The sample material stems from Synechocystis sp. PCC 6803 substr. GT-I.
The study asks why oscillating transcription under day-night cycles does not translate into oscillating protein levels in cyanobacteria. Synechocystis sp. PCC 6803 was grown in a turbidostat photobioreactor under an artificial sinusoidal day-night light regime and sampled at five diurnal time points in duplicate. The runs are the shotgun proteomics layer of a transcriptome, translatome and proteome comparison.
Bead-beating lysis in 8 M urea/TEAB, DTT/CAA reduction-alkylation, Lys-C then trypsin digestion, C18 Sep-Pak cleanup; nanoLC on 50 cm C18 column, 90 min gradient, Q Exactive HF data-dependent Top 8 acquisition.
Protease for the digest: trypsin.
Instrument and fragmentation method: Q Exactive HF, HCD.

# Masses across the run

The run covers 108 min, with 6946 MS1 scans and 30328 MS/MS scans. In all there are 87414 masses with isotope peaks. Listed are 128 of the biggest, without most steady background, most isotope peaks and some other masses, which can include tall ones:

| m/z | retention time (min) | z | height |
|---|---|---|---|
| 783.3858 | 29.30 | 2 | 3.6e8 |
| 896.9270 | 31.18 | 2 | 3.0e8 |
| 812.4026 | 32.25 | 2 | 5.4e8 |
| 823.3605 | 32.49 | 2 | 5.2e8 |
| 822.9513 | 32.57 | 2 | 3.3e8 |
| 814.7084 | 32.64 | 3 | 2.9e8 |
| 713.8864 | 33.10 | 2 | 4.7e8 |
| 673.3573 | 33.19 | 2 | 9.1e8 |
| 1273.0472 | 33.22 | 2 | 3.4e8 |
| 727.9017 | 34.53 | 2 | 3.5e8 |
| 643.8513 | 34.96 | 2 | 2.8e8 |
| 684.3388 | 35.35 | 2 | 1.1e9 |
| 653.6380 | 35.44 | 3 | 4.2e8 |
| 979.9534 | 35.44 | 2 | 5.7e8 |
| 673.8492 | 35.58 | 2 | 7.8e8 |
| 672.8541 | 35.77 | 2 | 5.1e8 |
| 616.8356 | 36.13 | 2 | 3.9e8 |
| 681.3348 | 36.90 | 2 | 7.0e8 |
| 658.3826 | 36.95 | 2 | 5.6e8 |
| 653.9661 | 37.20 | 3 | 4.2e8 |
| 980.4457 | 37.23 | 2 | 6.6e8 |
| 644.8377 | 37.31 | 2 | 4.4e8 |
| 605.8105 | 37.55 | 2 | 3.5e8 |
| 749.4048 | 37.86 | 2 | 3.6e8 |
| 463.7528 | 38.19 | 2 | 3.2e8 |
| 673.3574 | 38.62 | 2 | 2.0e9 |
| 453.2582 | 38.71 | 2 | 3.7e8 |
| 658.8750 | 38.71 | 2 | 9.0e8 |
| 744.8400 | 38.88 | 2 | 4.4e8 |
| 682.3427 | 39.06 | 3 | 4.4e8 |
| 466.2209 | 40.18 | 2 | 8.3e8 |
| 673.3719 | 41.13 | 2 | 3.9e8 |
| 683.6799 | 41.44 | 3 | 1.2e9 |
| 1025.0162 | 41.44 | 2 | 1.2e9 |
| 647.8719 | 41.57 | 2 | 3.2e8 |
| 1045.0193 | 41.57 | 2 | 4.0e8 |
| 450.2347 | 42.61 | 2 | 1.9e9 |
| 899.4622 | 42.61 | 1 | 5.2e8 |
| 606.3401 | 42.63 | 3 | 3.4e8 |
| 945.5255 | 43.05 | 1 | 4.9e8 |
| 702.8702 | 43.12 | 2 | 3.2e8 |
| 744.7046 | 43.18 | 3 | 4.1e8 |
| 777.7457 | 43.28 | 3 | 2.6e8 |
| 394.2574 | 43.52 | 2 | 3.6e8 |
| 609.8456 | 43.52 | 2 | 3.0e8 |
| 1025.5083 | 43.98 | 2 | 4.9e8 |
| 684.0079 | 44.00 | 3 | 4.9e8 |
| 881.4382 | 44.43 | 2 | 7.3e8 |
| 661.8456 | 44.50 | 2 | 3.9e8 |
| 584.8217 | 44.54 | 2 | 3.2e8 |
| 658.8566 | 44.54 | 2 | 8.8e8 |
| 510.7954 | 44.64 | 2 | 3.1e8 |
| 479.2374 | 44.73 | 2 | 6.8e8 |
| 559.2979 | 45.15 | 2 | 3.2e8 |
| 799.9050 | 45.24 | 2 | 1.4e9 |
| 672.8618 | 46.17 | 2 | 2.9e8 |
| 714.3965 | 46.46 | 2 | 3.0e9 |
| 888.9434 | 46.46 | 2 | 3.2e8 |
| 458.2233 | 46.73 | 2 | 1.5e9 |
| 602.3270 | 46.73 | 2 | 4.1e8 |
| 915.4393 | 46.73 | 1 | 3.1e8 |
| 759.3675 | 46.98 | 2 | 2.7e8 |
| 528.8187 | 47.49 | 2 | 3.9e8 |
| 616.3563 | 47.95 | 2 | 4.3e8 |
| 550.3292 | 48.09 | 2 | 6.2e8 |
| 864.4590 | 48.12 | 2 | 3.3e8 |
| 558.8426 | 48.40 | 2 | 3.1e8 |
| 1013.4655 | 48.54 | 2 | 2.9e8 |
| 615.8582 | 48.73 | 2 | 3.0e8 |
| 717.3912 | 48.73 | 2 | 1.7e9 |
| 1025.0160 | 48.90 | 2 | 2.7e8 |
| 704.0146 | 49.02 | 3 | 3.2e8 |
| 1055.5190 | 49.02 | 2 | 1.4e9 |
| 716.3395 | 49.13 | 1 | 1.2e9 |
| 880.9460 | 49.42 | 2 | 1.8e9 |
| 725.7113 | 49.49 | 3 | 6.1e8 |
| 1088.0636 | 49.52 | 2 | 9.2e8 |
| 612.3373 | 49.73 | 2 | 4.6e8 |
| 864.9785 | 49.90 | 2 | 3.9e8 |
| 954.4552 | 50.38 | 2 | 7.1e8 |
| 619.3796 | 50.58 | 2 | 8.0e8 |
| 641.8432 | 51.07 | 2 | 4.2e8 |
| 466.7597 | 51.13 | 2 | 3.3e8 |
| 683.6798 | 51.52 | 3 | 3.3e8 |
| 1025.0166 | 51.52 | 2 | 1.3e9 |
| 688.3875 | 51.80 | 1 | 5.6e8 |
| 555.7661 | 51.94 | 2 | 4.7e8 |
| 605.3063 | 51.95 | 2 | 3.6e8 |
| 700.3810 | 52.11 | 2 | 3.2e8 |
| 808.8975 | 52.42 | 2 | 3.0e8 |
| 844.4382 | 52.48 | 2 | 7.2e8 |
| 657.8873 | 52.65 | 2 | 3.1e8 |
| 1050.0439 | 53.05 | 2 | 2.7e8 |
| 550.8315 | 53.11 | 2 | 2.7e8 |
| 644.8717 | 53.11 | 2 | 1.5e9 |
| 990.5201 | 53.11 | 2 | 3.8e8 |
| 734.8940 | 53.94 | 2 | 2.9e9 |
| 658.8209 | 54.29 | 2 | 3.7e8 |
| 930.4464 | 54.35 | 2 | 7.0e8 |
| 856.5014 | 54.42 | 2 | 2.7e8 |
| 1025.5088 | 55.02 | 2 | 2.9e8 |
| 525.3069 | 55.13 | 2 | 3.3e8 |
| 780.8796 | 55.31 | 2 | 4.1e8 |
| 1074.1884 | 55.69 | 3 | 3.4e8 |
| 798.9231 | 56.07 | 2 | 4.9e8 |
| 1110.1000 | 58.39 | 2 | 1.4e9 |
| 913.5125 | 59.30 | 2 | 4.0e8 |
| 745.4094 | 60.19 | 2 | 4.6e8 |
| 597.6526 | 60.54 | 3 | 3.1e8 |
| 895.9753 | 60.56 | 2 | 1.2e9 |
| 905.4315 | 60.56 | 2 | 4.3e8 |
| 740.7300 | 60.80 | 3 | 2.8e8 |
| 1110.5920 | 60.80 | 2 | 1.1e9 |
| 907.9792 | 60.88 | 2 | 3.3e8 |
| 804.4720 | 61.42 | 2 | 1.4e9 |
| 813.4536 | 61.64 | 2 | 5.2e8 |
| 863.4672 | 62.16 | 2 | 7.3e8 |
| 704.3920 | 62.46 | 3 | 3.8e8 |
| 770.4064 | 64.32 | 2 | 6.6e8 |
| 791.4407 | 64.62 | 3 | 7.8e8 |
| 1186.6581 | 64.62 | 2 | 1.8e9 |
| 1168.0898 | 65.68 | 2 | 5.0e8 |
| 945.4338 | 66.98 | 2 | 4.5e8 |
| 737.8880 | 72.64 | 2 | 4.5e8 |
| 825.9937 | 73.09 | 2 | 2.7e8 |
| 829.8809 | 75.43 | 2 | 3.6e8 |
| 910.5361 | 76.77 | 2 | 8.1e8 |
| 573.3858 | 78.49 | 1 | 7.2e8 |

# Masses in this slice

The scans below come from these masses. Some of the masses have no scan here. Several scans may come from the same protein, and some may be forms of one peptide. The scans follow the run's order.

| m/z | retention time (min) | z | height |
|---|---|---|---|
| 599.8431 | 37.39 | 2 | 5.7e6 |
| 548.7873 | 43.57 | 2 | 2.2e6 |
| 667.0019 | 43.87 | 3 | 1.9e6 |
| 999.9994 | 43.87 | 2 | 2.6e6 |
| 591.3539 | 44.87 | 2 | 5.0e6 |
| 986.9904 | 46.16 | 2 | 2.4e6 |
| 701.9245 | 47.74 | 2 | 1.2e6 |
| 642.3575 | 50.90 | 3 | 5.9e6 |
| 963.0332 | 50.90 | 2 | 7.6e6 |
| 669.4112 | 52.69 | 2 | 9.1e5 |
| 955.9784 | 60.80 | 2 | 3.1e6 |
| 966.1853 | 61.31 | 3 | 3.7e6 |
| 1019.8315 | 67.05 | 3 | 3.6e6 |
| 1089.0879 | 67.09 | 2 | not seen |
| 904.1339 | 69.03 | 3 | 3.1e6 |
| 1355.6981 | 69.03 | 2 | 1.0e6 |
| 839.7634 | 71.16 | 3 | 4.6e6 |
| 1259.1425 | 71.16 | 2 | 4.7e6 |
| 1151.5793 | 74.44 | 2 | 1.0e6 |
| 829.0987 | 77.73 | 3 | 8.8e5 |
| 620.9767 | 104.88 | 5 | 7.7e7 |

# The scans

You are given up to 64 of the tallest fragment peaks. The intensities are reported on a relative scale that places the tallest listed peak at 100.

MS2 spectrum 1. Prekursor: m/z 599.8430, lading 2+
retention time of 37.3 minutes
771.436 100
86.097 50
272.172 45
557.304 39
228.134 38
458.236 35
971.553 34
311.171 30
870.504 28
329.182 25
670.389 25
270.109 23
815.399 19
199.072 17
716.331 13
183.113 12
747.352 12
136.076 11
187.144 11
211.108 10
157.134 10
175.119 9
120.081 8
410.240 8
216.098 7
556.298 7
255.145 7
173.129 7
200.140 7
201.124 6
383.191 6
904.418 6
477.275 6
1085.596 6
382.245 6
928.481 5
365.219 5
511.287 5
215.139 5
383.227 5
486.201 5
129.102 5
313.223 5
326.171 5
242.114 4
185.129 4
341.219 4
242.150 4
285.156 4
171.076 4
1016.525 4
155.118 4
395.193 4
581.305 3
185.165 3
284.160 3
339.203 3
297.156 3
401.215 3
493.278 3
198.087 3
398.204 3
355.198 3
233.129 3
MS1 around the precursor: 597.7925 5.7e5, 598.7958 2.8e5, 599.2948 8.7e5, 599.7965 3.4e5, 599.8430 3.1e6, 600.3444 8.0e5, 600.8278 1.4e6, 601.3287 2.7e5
Top hit: LNTVTLVGEPR
Assignment confidence: 0.99
Annotated peaks: 175.12 [y1+] | 272.17 [y2+] | 401.22 [y3+] | 458.24 [y4+] | 557.30 [y5+] | 670.39 [y6+] | 771.44 [y7+] | 870.50 [y8+] | 971.55 [y9+] | 1085.60 [y10+] | 228.13 [b2+] | 329.18 [b3+] | 255.15 [y2-NH3+] | 477.28 [y9-H2O++] | 211.11 [b2-NH3+] | 311.17 [b3-H2O+] | 410.24 [b4-H2O+] | 511.29 [b5-H2O+] | 200.14 [a2+] | 173.13 [TV-CO internal] | 183.11 [TV-H2O internal] | 187.14 [TL-CO internal] | 198.09 [NT-H2O internal] | 201.12 [TV internal] | 215.14 [TL internal] | 216.10 [NT internal] | 383.19 [VGEP internal] | 86.10 [immonium L/I]

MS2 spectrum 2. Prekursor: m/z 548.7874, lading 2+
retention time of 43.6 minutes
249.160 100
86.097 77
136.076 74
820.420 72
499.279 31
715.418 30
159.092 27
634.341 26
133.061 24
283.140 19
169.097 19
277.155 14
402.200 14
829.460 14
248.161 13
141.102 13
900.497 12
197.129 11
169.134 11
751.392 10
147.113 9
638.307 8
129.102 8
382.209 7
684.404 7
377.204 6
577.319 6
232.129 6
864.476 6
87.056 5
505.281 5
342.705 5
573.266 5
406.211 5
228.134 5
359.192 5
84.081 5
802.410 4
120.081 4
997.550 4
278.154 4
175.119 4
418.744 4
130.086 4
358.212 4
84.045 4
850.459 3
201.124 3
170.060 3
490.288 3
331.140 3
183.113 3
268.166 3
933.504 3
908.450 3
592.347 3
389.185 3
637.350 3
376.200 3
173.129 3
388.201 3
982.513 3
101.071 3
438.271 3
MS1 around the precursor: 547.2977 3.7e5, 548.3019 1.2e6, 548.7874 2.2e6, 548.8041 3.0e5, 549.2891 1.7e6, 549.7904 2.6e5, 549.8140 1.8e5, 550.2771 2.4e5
Top hit: YIWGSLETK
Assignment confidence: 0.99
Annotated peaks: 147.11 [y1+] | 248.16 [y2+] | 377.20 [y3+] | 490.29 [y4+] | 577.32 [y5+] | 634.34 [y6+] | 820.42 [y7+] | 933.50 [y8+] | 277.16 [b2+] | 129.10 [y1-H2O+] | 130.09 [y1-NH3+] | 359.19 [y3-H2O+] | 802.41 [y7-H2O+] | 402.20 [y7-NH3++] | 249.16 [a2+] | 173.13 [SL-CO internal] | 183.11 [SL-H2O internal] | 201.12 [SL internal] | 331.14 [WGS internal] | 84.05 [immonium E-H2O] | 84.08 [immonium K-NH3] | 86.10 [immonium L/I] | 136.08 [immonium Y] | 159.09 [immonium W]

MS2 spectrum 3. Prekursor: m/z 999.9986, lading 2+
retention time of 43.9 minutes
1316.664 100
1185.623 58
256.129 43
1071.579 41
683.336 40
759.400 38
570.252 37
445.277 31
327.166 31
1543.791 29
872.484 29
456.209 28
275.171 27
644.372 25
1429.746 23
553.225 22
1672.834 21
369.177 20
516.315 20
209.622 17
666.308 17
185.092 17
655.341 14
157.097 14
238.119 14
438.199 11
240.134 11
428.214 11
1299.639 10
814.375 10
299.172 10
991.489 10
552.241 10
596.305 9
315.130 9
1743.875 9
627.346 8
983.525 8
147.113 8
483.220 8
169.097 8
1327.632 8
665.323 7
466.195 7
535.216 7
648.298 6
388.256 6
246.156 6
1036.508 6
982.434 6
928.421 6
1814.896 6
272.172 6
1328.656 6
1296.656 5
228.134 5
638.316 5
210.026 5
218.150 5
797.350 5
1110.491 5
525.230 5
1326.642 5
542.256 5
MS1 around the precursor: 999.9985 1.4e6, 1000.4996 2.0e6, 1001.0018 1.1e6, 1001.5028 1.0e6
Top hit: SPAAENIMNAQIDQAGLGAK
Assignment confidence: 0.99
Annotated peaks: 147.11 [y1+] | 218.15 [y2+] | 275.17 [y3+] | 388.26 [y4+] | 445.28 [y5+] | 516.32 [y6+] | 644.37 [y7+] | 759.40 [y8+] | 872.48 [y9+] | 1071.58 [y11+] | 1185.62 [y12+] | 1316.66 [y13+] | 1429.75 [y14+] | 1543.79 [y15+] | 1672.83 [y16+] | 1743.88 [y17+] | 1814.90 [y18+] | 185.09 [b2+] | 256.13 [b3+] | 327.17 [b4+] | 456.21 [b5+] | 570.25 [b6+] | 683.34 [b7+] | 814.38 [b8+] | 928.42 [b9+] | 627.35 [y7-NH3+] | 983.53 [y10-NH3+] | 1299.64 [y13-NH3+] | 238.12 [b3-H2O+] | 438.20 [b5-H2O+] | 552.24 [b6-H2O+] | 553.23 [b6-NH3+] | 665.32 [b7-H2O+] | 666.31 [b7-NH3+] | 797.35 [b8-NH3+] | 982.43 [b10-NH3+] | 1110.49 [b11-NH3+] | 157.10 [a2+] | 228.13 [a3+] | 299.17 [a4+] | 428.21 [a5+] | 542.26 [a6+] | 655.34 [a7+] | 991.49 [precursor-NH3++] | 169.10 [PA internal] | 240.13 [PAA internal] | 315.13 [AEN internal] | 369.18 [PAAE internal] | 483.22 [PAAEN internal] | 596.31 [PAAENI internal]

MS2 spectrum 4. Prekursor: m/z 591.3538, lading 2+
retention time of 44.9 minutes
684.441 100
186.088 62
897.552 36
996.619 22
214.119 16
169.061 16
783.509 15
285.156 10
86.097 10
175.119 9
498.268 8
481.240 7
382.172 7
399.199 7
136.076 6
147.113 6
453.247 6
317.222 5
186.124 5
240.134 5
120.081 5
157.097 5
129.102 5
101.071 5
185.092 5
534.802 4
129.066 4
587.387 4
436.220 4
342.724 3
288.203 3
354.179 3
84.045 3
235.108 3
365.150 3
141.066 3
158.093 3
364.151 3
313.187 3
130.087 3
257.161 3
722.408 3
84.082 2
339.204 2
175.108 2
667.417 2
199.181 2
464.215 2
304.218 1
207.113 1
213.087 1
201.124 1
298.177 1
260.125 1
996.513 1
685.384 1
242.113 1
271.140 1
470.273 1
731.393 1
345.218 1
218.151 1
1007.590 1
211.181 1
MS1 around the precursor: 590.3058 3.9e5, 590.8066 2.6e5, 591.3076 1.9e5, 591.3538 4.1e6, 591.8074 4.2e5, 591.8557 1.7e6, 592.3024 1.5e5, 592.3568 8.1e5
Top hit: GQVNVPSLVLR
Assignment confidence: 0.99
Annotated peaks: 175.12 [y1+] | 288.20 [y2+] | 587.39 [y5+] | 684.44 [y6+] | 342.72 [y6++] | 783.51 [y7+] | 897.55 [y8+] | 996.62 [y9+] | 186.09 [b2+] | 285.16 [b3+] | 399.20 [b4+] | 498.27 [b5+] | 1007.59 [b10+] | 667.42 [y6-NH3+] | 169.06 [b2-NH3+] | 382.17 [b4-NH3+] | 481.24 [b5-NH3+] | 158.09 [a2+] | 257.16 [a3+] | 470.27 [a5+] | 157.10 [PS-CO internal] | 185.09 [PS internal] | 186.12 [VN-CO internal] | 201.12 [SL internal] | 214.12 [VN internal] | 298.18 [PSL internal] | 313.19 [VNV internal] | 84.05 [immonium Q-NH3] | 86.10 [immonium L/I] | 101.07 [immonium Q]

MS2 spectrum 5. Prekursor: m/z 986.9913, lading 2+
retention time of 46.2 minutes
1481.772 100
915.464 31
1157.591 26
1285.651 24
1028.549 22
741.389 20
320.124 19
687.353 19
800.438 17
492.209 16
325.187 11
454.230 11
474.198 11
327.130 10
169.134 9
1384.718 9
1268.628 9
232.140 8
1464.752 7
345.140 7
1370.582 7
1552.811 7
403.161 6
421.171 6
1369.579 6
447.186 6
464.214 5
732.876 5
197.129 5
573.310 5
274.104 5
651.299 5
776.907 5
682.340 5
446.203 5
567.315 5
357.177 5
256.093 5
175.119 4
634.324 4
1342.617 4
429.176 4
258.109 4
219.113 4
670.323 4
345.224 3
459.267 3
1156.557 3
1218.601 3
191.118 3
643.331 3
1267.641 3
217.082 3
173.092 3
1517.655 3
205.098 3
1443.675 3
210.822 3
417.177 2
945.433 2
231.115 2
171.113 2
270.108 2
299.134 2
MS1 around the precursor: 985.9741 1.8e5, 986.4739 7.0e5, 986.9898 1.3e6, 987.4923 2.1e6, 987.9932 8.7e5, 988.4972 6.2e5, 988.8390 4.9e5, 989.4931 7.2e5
Top hit: FGDTAPVQEIDINNNLGR
Assignment confidence: 0.99
Annotated peaks: 175.12 [y1+] | 232.14 [y2+] | 345.22 [y3+] | 459.27 [y4+] | 573.31 [y5+] | 687.35 [y6+] | 800.44 [y7+] | 915.46 [y8+] | 1028.55 [y9+] | 1157.59 [y10+] | 1285.65 [y11+] | 643.33 [y11++] | 1384.72 [y12+] | 1481.77 [y13+] | 741.39 [y13++] | 1552.81 [y14+] | 776.91 [y14++] | 205.10 [b2+] | 320.12 [b3+] | 421.17 [b4+] | 492.21 [b5+] | 945.43 [b9+] | 1267.64 [y11-H2O+] | 634.32 [y11-H2O++] | 1464.75 [y13-NH3+] | 732.88 [y13-NH3++] | 403.16 [b4-H2O+] | 474.20 [b5-H2O+] | 670.32 [b7-H2O+] | 464.21 [a5+] | 169.13 [PV-CO internal] | 171.11 [LG internal] | 173.09 [TA internal] | 197.13 [PV internal] | 217.08 [DT internal] | 256.09 [GDT-H2O internal] | 258.11 [QE internal] | 274.10 [GDT internal] | 325.19 [PVQ internal] | 345.14 [GDTA internal] | 357.18 [VQE internal] | 454.23 [PVQE internal] | 567.32 [PVQEI internal] | 682.34 [PVQEID internal]

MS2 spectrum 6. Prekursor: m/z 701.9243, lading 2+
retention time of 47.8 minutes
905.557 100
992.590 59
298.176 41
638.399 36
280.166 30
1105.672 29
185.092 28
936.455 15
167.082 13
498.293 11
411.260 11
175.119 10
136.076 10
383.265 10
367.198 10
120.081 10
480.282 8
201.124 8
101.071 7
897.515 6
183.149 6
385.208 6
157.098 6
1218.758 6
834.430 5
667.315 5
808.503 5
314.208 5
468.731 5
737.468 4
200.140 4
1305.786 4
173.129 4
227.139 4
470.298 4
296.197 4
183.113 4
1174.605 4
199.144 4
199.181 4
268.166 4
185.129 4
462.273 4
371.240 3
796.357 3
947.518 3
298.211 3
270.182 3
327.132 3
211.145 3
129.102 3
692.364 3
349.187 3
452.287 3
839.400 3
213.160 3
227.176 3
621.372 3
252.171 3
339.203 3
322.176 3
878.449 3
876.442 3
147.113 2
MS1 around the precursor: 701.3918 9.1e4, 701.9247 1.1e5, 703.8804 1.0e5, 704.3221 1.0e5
Top hit: PSILSPAVPVAPVR
Assignment confidence: 0.99
Annotated peaks: 175.12 [y1+] | 371.24 [y3+] | 638.40 [y6+] | 737.47 [y7+] | 808.50 [y8+] | 905.56 [y9+] | 992.59 [y10+] | 1105.67 [y11+] | 1218.76 [y12+] | 1305.79 [y13+] | 185.09 [b2+] | 298.18 [b3+] | 411.26 [b4+] | 498.29 [b5+] | 621.37 [y6-NH3+] | 167.08 [b2-H2O+] | 280.17 [b3-H2O+] | 480.28 [b5-H2O+] | 157.10 [a2+] | 270.18 [a3+] | 383.27 [a4+] | 470.30 [a5+] | 173.13 [SI-CO internal] | 183.11 [SI-H2O internal] | 199.18 [IL-CO internal] | 201.12 [SI internal] | 227.18 [IL internal] | 268.17 [PAV internal] | 296.20 [VPV internal] | 314.21 [SIL internal]

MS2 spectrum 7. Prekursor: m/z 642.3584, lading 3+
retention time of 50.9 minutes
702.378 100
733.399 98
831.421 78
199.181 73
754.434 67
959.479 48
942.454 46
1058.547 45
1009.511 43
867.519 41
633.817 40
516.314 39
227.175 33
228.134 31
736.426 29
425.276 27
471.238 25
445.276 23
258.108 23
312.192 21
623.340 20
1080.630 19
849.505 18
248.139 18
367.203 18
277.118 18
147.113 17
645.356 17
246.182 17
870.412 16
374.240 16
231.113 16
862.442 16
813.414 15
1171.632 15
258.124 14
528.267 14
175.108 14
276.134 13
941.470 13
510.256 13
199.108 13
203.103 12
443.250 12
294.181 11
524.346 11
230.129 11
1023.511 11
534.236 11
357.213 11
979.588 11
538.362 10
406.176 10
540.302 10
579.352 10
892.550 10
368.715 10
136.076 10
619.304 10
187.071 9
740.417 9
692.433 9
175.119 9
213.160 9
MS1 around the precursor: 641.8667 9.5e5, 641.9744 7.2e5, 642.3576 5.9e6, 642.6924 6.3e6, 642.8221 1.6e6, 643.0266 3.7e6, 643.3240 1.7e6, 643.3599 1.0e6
Top hit: ILTDPTLIVQEGEAAQVK
Assignment confidence: 0.99
Annotated peaks: 147.11 [y1+] | 246.18 [y2+] | 374.24 [y3+] | 445.28 [y4+] | 516.31 [y5+] | 645.36 [y6+] | 702.38 [y7+] | 831.42 [y8+] | 959.48 [y9+] | 1058.55 [y10+] | 1171.63 [y11+] | 227.18 [b2+] | 443.25 [b4+] | 540.30 [b5+] | 754.43 [b7+] | 867.52 [b8+] | 357.21 [y3-NH3+] | 813.41 [y8-H2O+] | 941.47 [y9-H2O+] | 942.45 [y9-NH3+] | 471.24 [y9-H2O++] | 733.40 [y14-NH3++] | 623.34 [b6-H2O+] | 736.43 [b7-H2O+] | 849.51 [b8-H2O+] | 199.18 [a2+] | 187.07 [EG internal] | 199.11 [PT internal] | 213.16 [IV internal] | 228.13 [VQ internal] | 258.11 [QE internal] | 294.18 [PTL-H2O internal] | 312.19 [PTL internal] | 425.28 [PTLI internal] | 524.35 [PTLIV internal]

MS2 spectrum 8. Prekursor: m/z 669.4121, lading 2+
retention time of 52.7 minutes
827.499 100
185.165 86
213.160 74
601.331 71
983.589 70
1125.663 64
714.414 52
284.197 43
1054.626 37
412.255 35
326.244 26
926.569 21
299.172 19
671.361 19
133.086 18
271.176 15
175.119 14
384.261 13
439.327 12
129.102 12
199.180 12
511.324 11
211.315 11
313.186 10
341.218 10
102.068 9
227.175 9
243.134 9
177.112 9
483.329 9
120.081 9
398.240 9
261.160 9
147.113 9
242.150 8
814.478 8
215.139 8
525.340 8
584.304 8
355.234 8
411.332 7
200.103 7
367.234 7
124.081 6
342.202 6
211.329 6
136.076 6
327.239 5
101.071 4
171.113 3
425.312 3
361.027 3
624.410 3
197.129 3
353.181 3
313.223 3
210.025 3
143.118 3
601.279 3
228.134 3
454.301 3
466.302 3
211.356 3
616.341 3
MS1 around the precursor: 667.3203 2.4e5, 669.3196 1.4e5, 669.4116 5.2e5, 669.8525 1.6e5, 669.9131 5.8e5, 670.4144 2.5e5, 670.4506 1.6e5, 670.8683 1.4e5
Top hit: LVAAGVILPLSER
Assignment confidence: 0.99
Annotated peaks: 175.12 [y1+] | 601.33 [y5+] | 714.41 [y6+] | 827.50 [y7+] | 926.57 [y8+] | 983.59 [y9+] | 1054.63 [y10+] | 1125.66 [y11+] | 213.16 [b2+] | 284.20 [b3+] | 355.23 [b4+] | 412.26 [b5+] | 511.32 [b6+] | 624.41 [b7+] | 584.30 [y5-NH3+] | 185.17 [a2+] | 327.24 [a4+] | 384.26 [a5+] | 483.33 [a6+] | 143.12 [VA-CO internal] | 171.11 [VA internal] | 199.18 [IL-CO internal] | 200.10 [AAG internal] | 227.18 [IL internal] | 228.13 [AGV internal] | 242.15 [VAA internal] | 299.17 [VAAG internal] | 326.24 [VIL internal] | 341.22 [AGVI internal]

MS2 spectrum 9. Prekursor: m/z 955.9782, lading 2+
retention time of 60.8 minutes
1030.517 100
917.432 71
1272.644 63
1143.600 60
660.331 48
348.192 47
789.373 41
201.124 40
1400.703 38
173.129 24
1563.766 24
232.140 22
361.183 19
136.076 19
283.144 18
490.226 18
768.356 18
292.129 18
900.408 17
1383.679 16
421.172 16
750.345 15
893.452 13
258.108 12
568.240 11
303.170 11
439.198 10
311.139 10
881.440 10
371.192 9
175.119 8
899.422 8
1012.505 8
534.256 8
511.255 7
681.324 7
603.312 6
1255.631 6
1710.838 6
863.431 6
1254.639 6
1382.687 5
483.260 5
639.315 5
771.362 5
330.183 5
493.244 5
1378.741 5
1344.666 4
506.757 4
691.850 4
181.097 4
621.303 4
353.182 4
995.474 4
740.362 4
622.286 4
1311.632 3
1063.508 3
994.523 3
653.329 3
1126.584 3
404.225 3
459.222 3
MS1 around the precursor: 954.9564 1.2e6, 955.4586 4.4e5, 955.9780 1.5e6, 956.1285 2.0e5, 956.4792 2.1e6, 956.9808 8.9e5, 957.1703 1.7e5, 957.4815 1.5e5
Top hit: SLFYQEIIQEGLEEGR
Assignment confidence: 0.99
Annotated peaks: 175.12 [y1+] | 232.14 [y2+] | 361.18 [y3+] | 490.23 [y4+] | 603.31 [y5+] | 660.33 [y6+] | 789.37 [y7+] | 917.43 [y8+] | 459.22 [y8++] | 1030.52 [y9+] | 1143.60 [y10+] | 1272.64 [y11+] | 1400.70 [y12+] | 1563.77 [y13+] | 1710.84 [y14+] | 201.12 [b2+] | 348.19 [b3+] | 511.26 [b4+] | 639.32 [b5+] | 768.36 [b6+] | 881.44 [b7+] | 994.52 [b8+] | 771.36 [y7-H2O+] | 899.42 [y8-H2O+] | 900.41 [y8-NH3+] | 1012.51 [y9-H2O+] | 506.76 [y9-H2O++] | 1126.58 [y10-NH3+] | 1254.64 [y11-H2O+] | 1382.69 [y12-H2O+] | 1383.68 [y12-NH3+] | 691.85 [y12-H2O++] | 330.18 [b3-H2O+] | 493.24 [b4-H2O+] | 621.30 [b5-H2O+] | 622.29 [b5-NH3+] | 750.35 [b6-H2O+] | 863.43 [b7-H2O+] | 173.13 [a2+] | 483.26 [a4+] | 740.36 [a6+] | 258.11 [QE internal] | 283.14 [FY-CO internal] | 292.13 [YQ internal] | 311.14 [FY internal] | 353.18 [QEI-H2O internal] | 371.19 [QEI internal] | 421.17 [YQE internal] | 439.20 [FYQ internal] | 534.26 [YQEI internal] | 568.24 [FYQE internal] | 136.08 [immonium Y]

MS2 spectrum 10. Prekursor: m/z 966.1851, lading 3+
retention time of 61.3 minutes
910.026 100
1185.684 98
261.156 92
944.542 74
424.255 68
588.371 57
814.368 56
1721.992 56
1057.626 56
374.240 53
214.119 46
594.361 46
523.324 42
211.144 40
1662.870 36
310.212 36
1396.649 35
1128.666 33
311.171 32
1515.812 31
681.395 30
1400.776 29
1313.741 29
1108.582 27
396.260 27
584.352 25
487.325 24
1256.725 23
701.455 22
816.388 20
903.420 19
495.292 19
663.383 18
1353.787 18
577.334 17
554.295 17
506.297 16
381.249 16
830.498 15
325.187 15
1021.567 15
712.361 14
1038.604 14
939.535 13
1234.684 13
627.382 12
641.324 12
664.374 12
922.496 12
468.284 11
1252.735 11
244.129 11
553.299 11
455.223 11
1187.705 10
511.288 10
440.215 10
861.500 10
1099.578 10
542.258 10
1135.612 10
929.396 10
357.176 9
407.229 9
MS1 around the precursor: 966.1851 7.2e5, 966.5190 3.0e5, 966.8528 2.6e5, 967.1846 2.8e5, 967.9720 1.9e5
Top hit: VNPIVASPAGTQVFDSGAGAINEITLINK
Assignment confidence: 0.99
Annotated peaks: 261.16 [y2+] | 374.24 [y3+] | 487.33 [y4+] | 588.37 [y5+] | 701.46 [y6+] | 830.50 [y7+] | 944.54 [y8+] | 1057.63 [y9+] | 1128.67 [y10+] | 1185.68 [y11+] | 1256.73 [y12+] | 1313.74 [y13+] | 1400.78 [y14+] | 1515.81 [y15+] | 1662.87 [y16+] | 1108.58 [y22++] | 214.12 [b2+] | 311.17 [b3+] | 424.26 [b4+] | 523.32 [b5+] | 594.36 [b6+] | 681.40 [b7+] | 1135.61 [b12+] | 1234.68 [b13+] | 244.13 [y2-NH3+] | 1099.58 [y22-H2O++] | 407.23 [b4-NH3+] | 506.30 [b5-NH3+] | 577.33 [b6-NH3+] | 663.38 [b7-H2O+] | 396.26 [a4+] | 310.21 [PIV internal] | 325.19 [NPI internal] | 357.18 [INE internal] | 381.25 [PIVA internal] | 455.22 [PAGTQ internal] | 468.28 [PIVAS internal] | 554.30 [PAGTQV internal]
Further peaks fit a co-eluting peptide: LPPGTITTLVQNIPQLAR (2+, m/z 966.57): 211.14 [b2+] | 584.35 [y5+] | 939.54 [y8+] | 1038.60 [y9+] | 1252.74 [y11+] | 1353.79 [y12+] | 1721.99 [y16+]

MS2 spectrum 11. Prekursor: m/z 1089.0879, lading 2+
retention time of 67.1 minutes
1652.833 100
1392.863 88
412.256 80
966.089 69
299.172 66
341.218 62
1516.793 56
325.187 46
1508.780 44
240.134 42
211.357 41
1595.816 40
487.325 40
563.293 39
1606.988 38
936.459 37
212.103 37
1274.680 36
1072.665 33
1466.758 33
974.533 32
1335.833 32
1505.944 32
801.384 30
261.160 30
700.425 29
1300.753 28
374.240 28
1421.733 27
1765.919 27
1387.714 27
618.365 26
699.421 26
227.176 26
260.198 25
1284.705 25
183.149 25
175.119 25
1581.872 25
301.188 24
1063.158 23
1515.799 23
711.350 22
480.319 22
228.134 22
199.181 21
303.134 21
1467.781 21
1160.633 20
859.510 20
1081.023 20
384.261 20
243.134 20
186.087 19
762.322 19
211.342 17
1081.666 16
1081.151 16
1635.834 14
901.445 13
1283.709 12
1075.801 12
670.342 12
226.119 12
Top hit: LLNALGSSFNSVDQLMLNIK
Assignment confidence: 0.99
Annotated peaks: 260.20 [y2+] | 374.24 [y3+] | 487.33 [y4+] | 618.37 [y5+] | 859.51 [y7+] | 974.53 [y8+] | 1160.63 [y10+] | 1274.68 [y11+] | 1421.73 [y12+] | 1508.78 [y13+] | 1595.82 [y14+] | 1652.83 [y15+] | 1765.92 [y16+] | 227.18 [b2+] | 341.22 [b3+] | 412.26 [b4+] | 199.18 [a2+] | 384.26 [a4+] | 299.17 [LNA internal]

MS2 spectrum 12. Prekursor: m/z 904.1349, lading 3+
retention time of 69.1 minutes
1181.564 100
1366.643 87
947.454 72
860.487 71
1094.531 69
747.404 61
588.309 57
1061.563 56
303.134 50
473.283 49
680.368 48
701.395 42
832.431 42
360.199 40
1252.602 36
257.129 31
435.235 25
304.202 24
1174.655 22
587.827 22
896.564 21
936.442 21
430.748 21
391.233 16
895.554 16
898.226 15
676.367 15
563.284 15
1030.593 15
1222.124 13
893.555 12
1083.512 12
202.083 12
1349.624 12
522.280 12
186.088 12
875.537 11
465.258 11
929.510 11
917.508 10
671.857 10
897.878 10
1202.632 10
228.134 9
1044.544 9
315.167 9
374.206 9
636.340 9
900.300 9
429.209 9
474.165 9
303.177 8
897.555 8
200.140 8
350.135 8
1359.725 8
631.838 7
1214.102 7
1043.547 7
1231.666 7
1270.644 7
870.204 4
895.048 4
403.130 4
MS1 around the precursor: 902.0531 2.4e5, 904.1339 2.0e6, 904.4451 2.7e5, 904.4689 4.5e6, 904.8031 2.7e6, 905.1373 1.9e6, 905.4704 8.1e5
Top hit: AVPPPVGDLAISNINASFDMIDLGQR
Assignment confidence: 0.99
Annotated peaks: 303.18 [y2+] | 360.20 [y3+] | 473.28 [y4+] | 588.31 [y5+] | 701.40 [y6+] | 832.43 [y7+] | 947.45 [y8+] | 1094.53 [y9+] | 1181.56 [y10+] | 1252.60 [y11+] | 1366.64 [y12+] | 1222.12 [y23++] | 1270.64 [y24++] | 917.51 [b10+] | 1030.59 [b11+] | 1231.67 [b13+] | 1349.62 [y12-NH3+] | 186.09 [NA internal] | 200.14 [NI-CO internal] | 202.08 [SN internal] | 228.13 [NI internal] | 315.17 [ISN internal] | 350.14 [SFD internal] | 391.23 [VPPP internal] | 429.21 [SNIN internal] | 563.28 [PPPVGD internal]

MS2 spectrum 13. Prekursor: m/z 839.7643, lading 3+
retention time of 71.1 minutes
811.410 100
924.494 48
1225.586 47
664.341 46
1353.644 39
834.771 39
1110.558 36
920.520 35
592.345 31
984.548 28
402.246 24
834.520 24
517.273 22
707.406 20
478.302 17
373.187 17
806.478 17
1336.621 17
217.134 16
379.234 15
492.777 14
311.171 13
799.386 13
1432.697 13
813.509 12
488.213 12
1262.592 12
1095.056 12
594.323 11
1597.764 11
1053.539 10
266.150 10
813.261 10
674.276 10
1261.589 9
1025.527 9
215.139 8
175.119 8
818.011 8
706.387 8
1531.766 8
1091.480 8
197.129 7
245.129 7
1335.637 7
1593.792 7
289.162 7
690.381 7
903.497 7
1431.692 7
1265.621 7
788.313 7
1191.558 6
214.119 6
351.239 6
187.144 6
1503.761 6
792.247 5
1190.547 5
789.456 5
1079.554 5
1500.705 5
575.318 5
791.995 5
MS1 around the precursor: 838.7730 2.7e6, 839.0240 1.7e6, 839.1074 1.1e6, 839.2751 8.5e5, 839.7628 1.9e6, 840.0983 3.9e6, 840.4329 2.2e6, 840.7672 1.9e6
Top hit: ITNPPAIVNPFQDGEIFFDLNR
Assignment confidence: 0.99
Annotated peaks: 175.12 [y1+] | 289.16 [y2+] | 402.25 [y3+] | 517.27 [y4+] | 664.34 [y5+] | 811.41 [y6+] | 924.49 [y7+] | 1053.54 [y8+] | 1110.56 [y9+] | 1225.59 [y10+] | 1353.64 [y11+] | 1500.71 [y12+] | 1597.76 [y13+] | 799.39 [y13++] | 1095.06 [y19++] | 215.14 [b2+] | 594.32 [b6+] | 707.41 [b7+] | 806.48 [b8+] | 920.52 [b9+] | 1593.79 [b15+] | 1335.64 [y11-H2O+] | 1336.62 [y11-NH3+] | 197.13 [b2-H2O+] | 311.17 [b3-H2O+] | 690.38 [b7-NH3+] | 789.46 [b8-NH3+] | 903.50 [b9-NH3+] | 187.14 [a2+] | 214.12 [VN internal] | 217.13 [PF-CO internal] | 245.13 [PF internal] | 266.15 [PPA internal] | 373.19 [PFQ internal] | 379.23 [PPAI internal] | 478.30 [PPAIV internal] | 488.21 [PFQD internal] | 592.35 [PPAIVN internal] | 674.28 [PFQDGE internal]

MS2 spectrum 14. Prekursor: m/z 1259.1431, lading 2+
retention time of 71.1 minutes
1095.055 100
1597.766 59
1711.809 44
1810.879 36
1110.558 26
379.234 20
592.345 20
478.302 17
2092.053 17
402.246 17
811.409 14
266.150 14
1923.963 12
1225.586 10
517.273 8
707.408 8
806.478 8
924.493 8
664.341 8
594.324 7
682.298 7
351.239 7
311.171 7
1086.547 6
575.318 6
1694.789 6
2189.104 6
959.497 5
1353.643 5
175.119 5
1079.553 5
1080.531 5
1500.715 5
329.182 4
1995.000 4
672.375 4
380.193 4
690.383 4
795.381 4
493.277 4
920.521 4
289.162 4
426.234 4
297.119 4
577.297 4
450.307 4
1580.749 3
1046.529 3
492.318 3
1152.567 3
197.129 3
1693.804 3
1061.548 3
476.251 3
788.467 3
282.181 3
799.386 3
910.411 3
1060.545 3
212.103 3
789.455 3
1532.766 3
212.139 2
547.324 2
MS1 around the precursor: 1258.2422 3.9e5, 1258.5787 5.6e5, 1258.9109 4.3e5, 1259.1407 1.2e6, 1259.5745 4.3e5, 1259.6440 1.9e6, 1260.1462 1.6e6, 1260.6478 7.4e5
Same neutral mass as scan 13, in a different charge state and at about the same time. The peaks in common include that scan's y7+, y9+, y10+, y11+, y12+, y13+, y13++ and y19++.
Top hit: ITNPPAIVNPFQDGEIFFDLNR
Assignment confidence: 0.99
Annotated peaks: 175.12 [y1+] | 289.16 [y2+] | 402.25 [y3+] | 517.27 [y4+] | 664.34 [y5+] | 811.41 [y6+] | 924.49 [y7+] | 1110.56 [y9+] | 1225.59 [y10+] | 1353.64 [y11+] | 1500.72 [y12+] | 1597.77 [y13+] | 799.39 [y13++] | 1711.81 [y14+] | 1810.88 [y15+] | 1923.96 [y16+] | 1995.00 [y17+] | 2092.05 [y18+] | 1046.53 [y18++] | 2189.10 [y19+] | 1095.06 [y19++] | 329.18 [b3+] | 426.23 [b4+] | 594.32 [b6+] | 707.41 [b7+] | 806.48 [b8+] | 920.52 [b9+] | 1580.75 [y13-NH3+] | 1693.80 [y14-H2O+] | 1694.79 [y14-NH3+] | 1086.55 [y19-NH3++] | 197.13 [b2-H2O+] | 311.17 [b3-H2O+] | 577.30 [b6-NH3+] | 690.38 [b7-NH3+] | 788.47 [b8-H2O+] | 789.46 [b8-NH3+] | 212.10 [NP internal] | 266.15 [PPA internal] | 282.18 [PAI internal] | 379.23 [PPAI internal] | 380.19 [NPPA internal] | 478.30 [PPAIV internal] | 592.35 [PPAIVN internal]

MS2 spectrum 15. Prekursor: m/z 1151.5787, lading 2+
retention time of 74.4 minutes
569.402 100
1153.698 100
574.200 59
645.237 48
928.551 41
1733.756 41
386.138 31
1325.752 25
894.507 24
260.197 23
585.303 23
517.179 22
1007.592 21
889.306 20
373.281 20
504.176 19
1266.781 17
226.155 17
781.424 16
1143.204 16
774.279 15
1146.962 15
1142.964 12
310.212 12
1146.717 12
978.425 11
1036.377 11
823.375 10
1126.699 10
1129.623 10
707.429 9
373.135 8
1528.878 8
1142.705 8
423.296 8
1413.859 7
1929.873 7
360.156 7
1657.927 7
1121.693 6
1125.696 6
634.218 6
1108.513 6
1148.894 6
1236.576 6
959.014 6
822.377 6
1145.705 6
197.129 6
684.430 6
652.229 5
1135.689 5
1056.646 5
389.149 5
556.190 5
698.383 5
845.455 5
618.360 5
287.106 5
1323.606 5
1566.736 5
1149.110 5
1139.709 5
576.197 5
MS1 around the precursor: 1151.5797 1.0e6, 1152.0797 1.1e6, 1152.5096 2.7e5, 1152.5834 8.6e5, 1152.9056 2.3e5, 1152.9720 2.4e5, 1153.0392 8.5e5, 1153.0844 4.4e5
Top hit: C(+39.99)IEMGAEDFLPKPFDPVLLK
Assignment confidence: 0.70
Alternative assignments: something unlisted 0.30
Annotated peaks: 260.20 [y2+] | 373.28 [y3+] | 569.40 [y5+] | 684.43 [y6+] | 928.55 [y8+] | 1056.65 [y9+] | 1153.70 [y10+] | 1266.78 [y11+] | 1413.86 [y12+] | 707.43 [y12++] | 1528.88 [y13+] | 1657.93 [y14+] | 959.01 [y17++] | 386.14 [b3+] | 517.18 [b4+] | 574.20 [b5+] | 645.24 [b6+] | 774.28 [b7+] | 889.31 [b8+] | 1036.38 [b9+] | 1733.76 [b15+] | 1929.87 [b17+] | 1135.69 [y10-H2O+] | 556.19 [b5-H2O+] | 197.13 [PV internal] | 226.16 [PK internal] | 310.21 [PVL internal] | 360.16 [PFD internal] | 373.14 [GAED internal] | 389.15 [EMGA internal] | 423.30 [PVLL internal] | 585.30 [PKPFD internal]

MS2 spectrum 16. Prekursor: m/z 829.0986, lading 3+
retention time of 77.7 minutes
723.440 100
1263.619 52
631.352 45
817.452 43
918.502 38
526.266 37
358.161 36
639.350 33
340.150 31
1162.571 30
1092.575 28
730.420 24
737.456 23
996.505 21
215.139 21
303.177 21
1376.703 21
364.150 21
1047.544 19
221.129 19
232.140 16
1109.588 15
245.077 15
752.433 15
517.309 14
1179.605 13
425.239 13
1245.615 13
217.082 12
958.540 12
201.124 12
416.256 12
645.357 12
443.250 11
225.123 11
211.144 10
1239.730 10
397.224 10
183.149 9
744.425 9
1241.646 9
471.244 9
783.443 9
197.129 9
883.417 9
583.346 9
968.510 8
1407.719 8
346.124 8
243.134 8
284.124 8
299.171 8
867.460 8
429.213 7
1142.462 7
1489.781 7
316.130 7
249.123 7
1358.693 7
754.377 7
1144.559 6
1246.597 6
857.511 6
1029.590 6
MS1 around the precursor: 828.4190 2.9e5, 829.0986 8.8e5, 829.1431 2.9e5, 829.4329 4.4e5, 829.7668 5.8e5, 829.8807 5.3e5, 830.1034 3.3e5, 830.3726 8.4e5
Top hit: ELDIPLWEIITDETSVNTLAGR
Assignment confidence: 0.99
Annotated peaks: 232.14 [y2+] | 303.18 [y3+] | 517.31 [y5+] | 631.35 [y6+] | 730.42 [y7+] | 817.45 [y8+] | 918.50 [y9+] | 1047.54 [y10+] | 1162.57 [y11+] | 1263.62 [y12+] | 1376.70 [y13+] | 1489.78 [y14+] | 243.13 [b2+] | 358.16 [b3+] | 471.24 [b4+] | 867.46 [b7+] | 996.51 [b8+] | 1109.59 [b9+] | 1144.56 [y11-H2O+] | 1245.62 [y12-H2O+] | 1246.60 [y12-NH3+] | 1358.69 [y13-H2O+] | 225.12 [b2-H2O+] | 340.15 [b3-H2O+] | 215.14 [a2+] | 443.25 [a4+] | 968.51 [a8+] | 183.15 [IP-CO internal] | 211.14 [IP internal] | 217.08 [TD internal] | 245.08 [DE internal] | 316.13 [WE internal] | 346.12 [TDE internal] | 397.22 [PLW internal] | 429.21 [LWE internal] | 526.27 [PLWE internal] | 639.35 [PLWEI internal] | 752.43 [PLWEII internal]

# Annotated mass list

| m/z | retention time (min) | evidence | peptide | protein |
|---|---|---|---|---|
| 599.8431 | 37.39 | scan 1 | LNTVTLVGEPR | gspD |
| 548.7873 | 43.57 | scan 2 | YIWGSLETK | uvrD |
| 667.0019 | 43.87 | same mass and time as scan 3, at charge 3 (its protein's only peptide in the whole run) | SPAAENIMNAQIDQAGLGAK | slr0328 (rests on one peptide) |
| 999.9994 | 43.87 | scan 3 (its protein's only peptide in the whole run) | SPAAENIMNAQIDQAGLGAK | slr0328 (rests on one peptide) |
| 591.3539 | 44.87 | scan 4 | GQVNVPSLVLR | gspD |
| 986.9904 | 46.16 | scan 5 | FGDTAPVQEIDINNNLGR | gspD |
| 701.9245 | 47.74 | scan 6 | PSILSPAVPVAPVR | gspD |
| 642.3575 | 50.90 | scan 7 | ILTDPTLIVQEGEAAQVK | gspD |
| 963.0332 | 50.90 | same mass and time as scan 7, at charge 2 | ILTDPTLIVQEGEAAQVK | gspD |
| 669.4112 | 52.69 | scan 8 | LVAAGVILPLSER | dacA |
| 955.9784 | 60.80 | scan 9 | SLFYQEIIQEGLEEGR | Sll1542 protein (P74675) |
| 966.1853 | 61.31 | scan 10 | VNPIVASPAGTQVFDSGAGAINEITLINK | gspD |
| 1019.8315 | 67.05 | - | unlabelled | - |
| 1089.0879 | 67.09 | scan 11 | LLNALGSSFNSVDQLMLNIK | histidine kinase (P74139) |
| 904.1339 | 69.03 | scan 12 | AVPPPVGDLAISNINASFDMIDLGQR | gspD |
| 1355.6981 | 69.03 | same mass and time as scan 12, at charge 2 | AVPPPVGDLAISNINASFDMIDLGQR | gspD |
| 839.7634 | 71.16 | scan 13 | ITNPPAIVNPFQDGEIFFDLNR | gspD |
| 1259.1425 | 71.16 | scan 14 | ITNPPAIVNPFQDGEIFFDLNR | gspD |
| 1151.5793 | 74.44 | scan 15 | C(+39.99)IEMGAEDFLPKPFDPVLLK (uncertain) | histidine kinase (P74139), if the peptide is right |
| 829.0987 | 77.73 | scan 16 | ELDIPLWEIITDETSVNTLAGR | uvrD |
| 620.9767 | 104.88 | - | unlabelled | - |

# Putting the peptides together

- Scans 1, 4, 5, 6, 7, 10, 12, 13 and 14: 8 peptides of General secretion pathway protein D (gspD, P74189). These scans cover residues 170-183, 186-222, 397-407, 467-506, 588-605 and 657-685 of its 785 residues.
- Scans 2 and 16: 2 peptides of ATP-dependent DNA helicase (uvrD, P73465). These scans cover residues 492-513 and 676-684 of its 793 residues.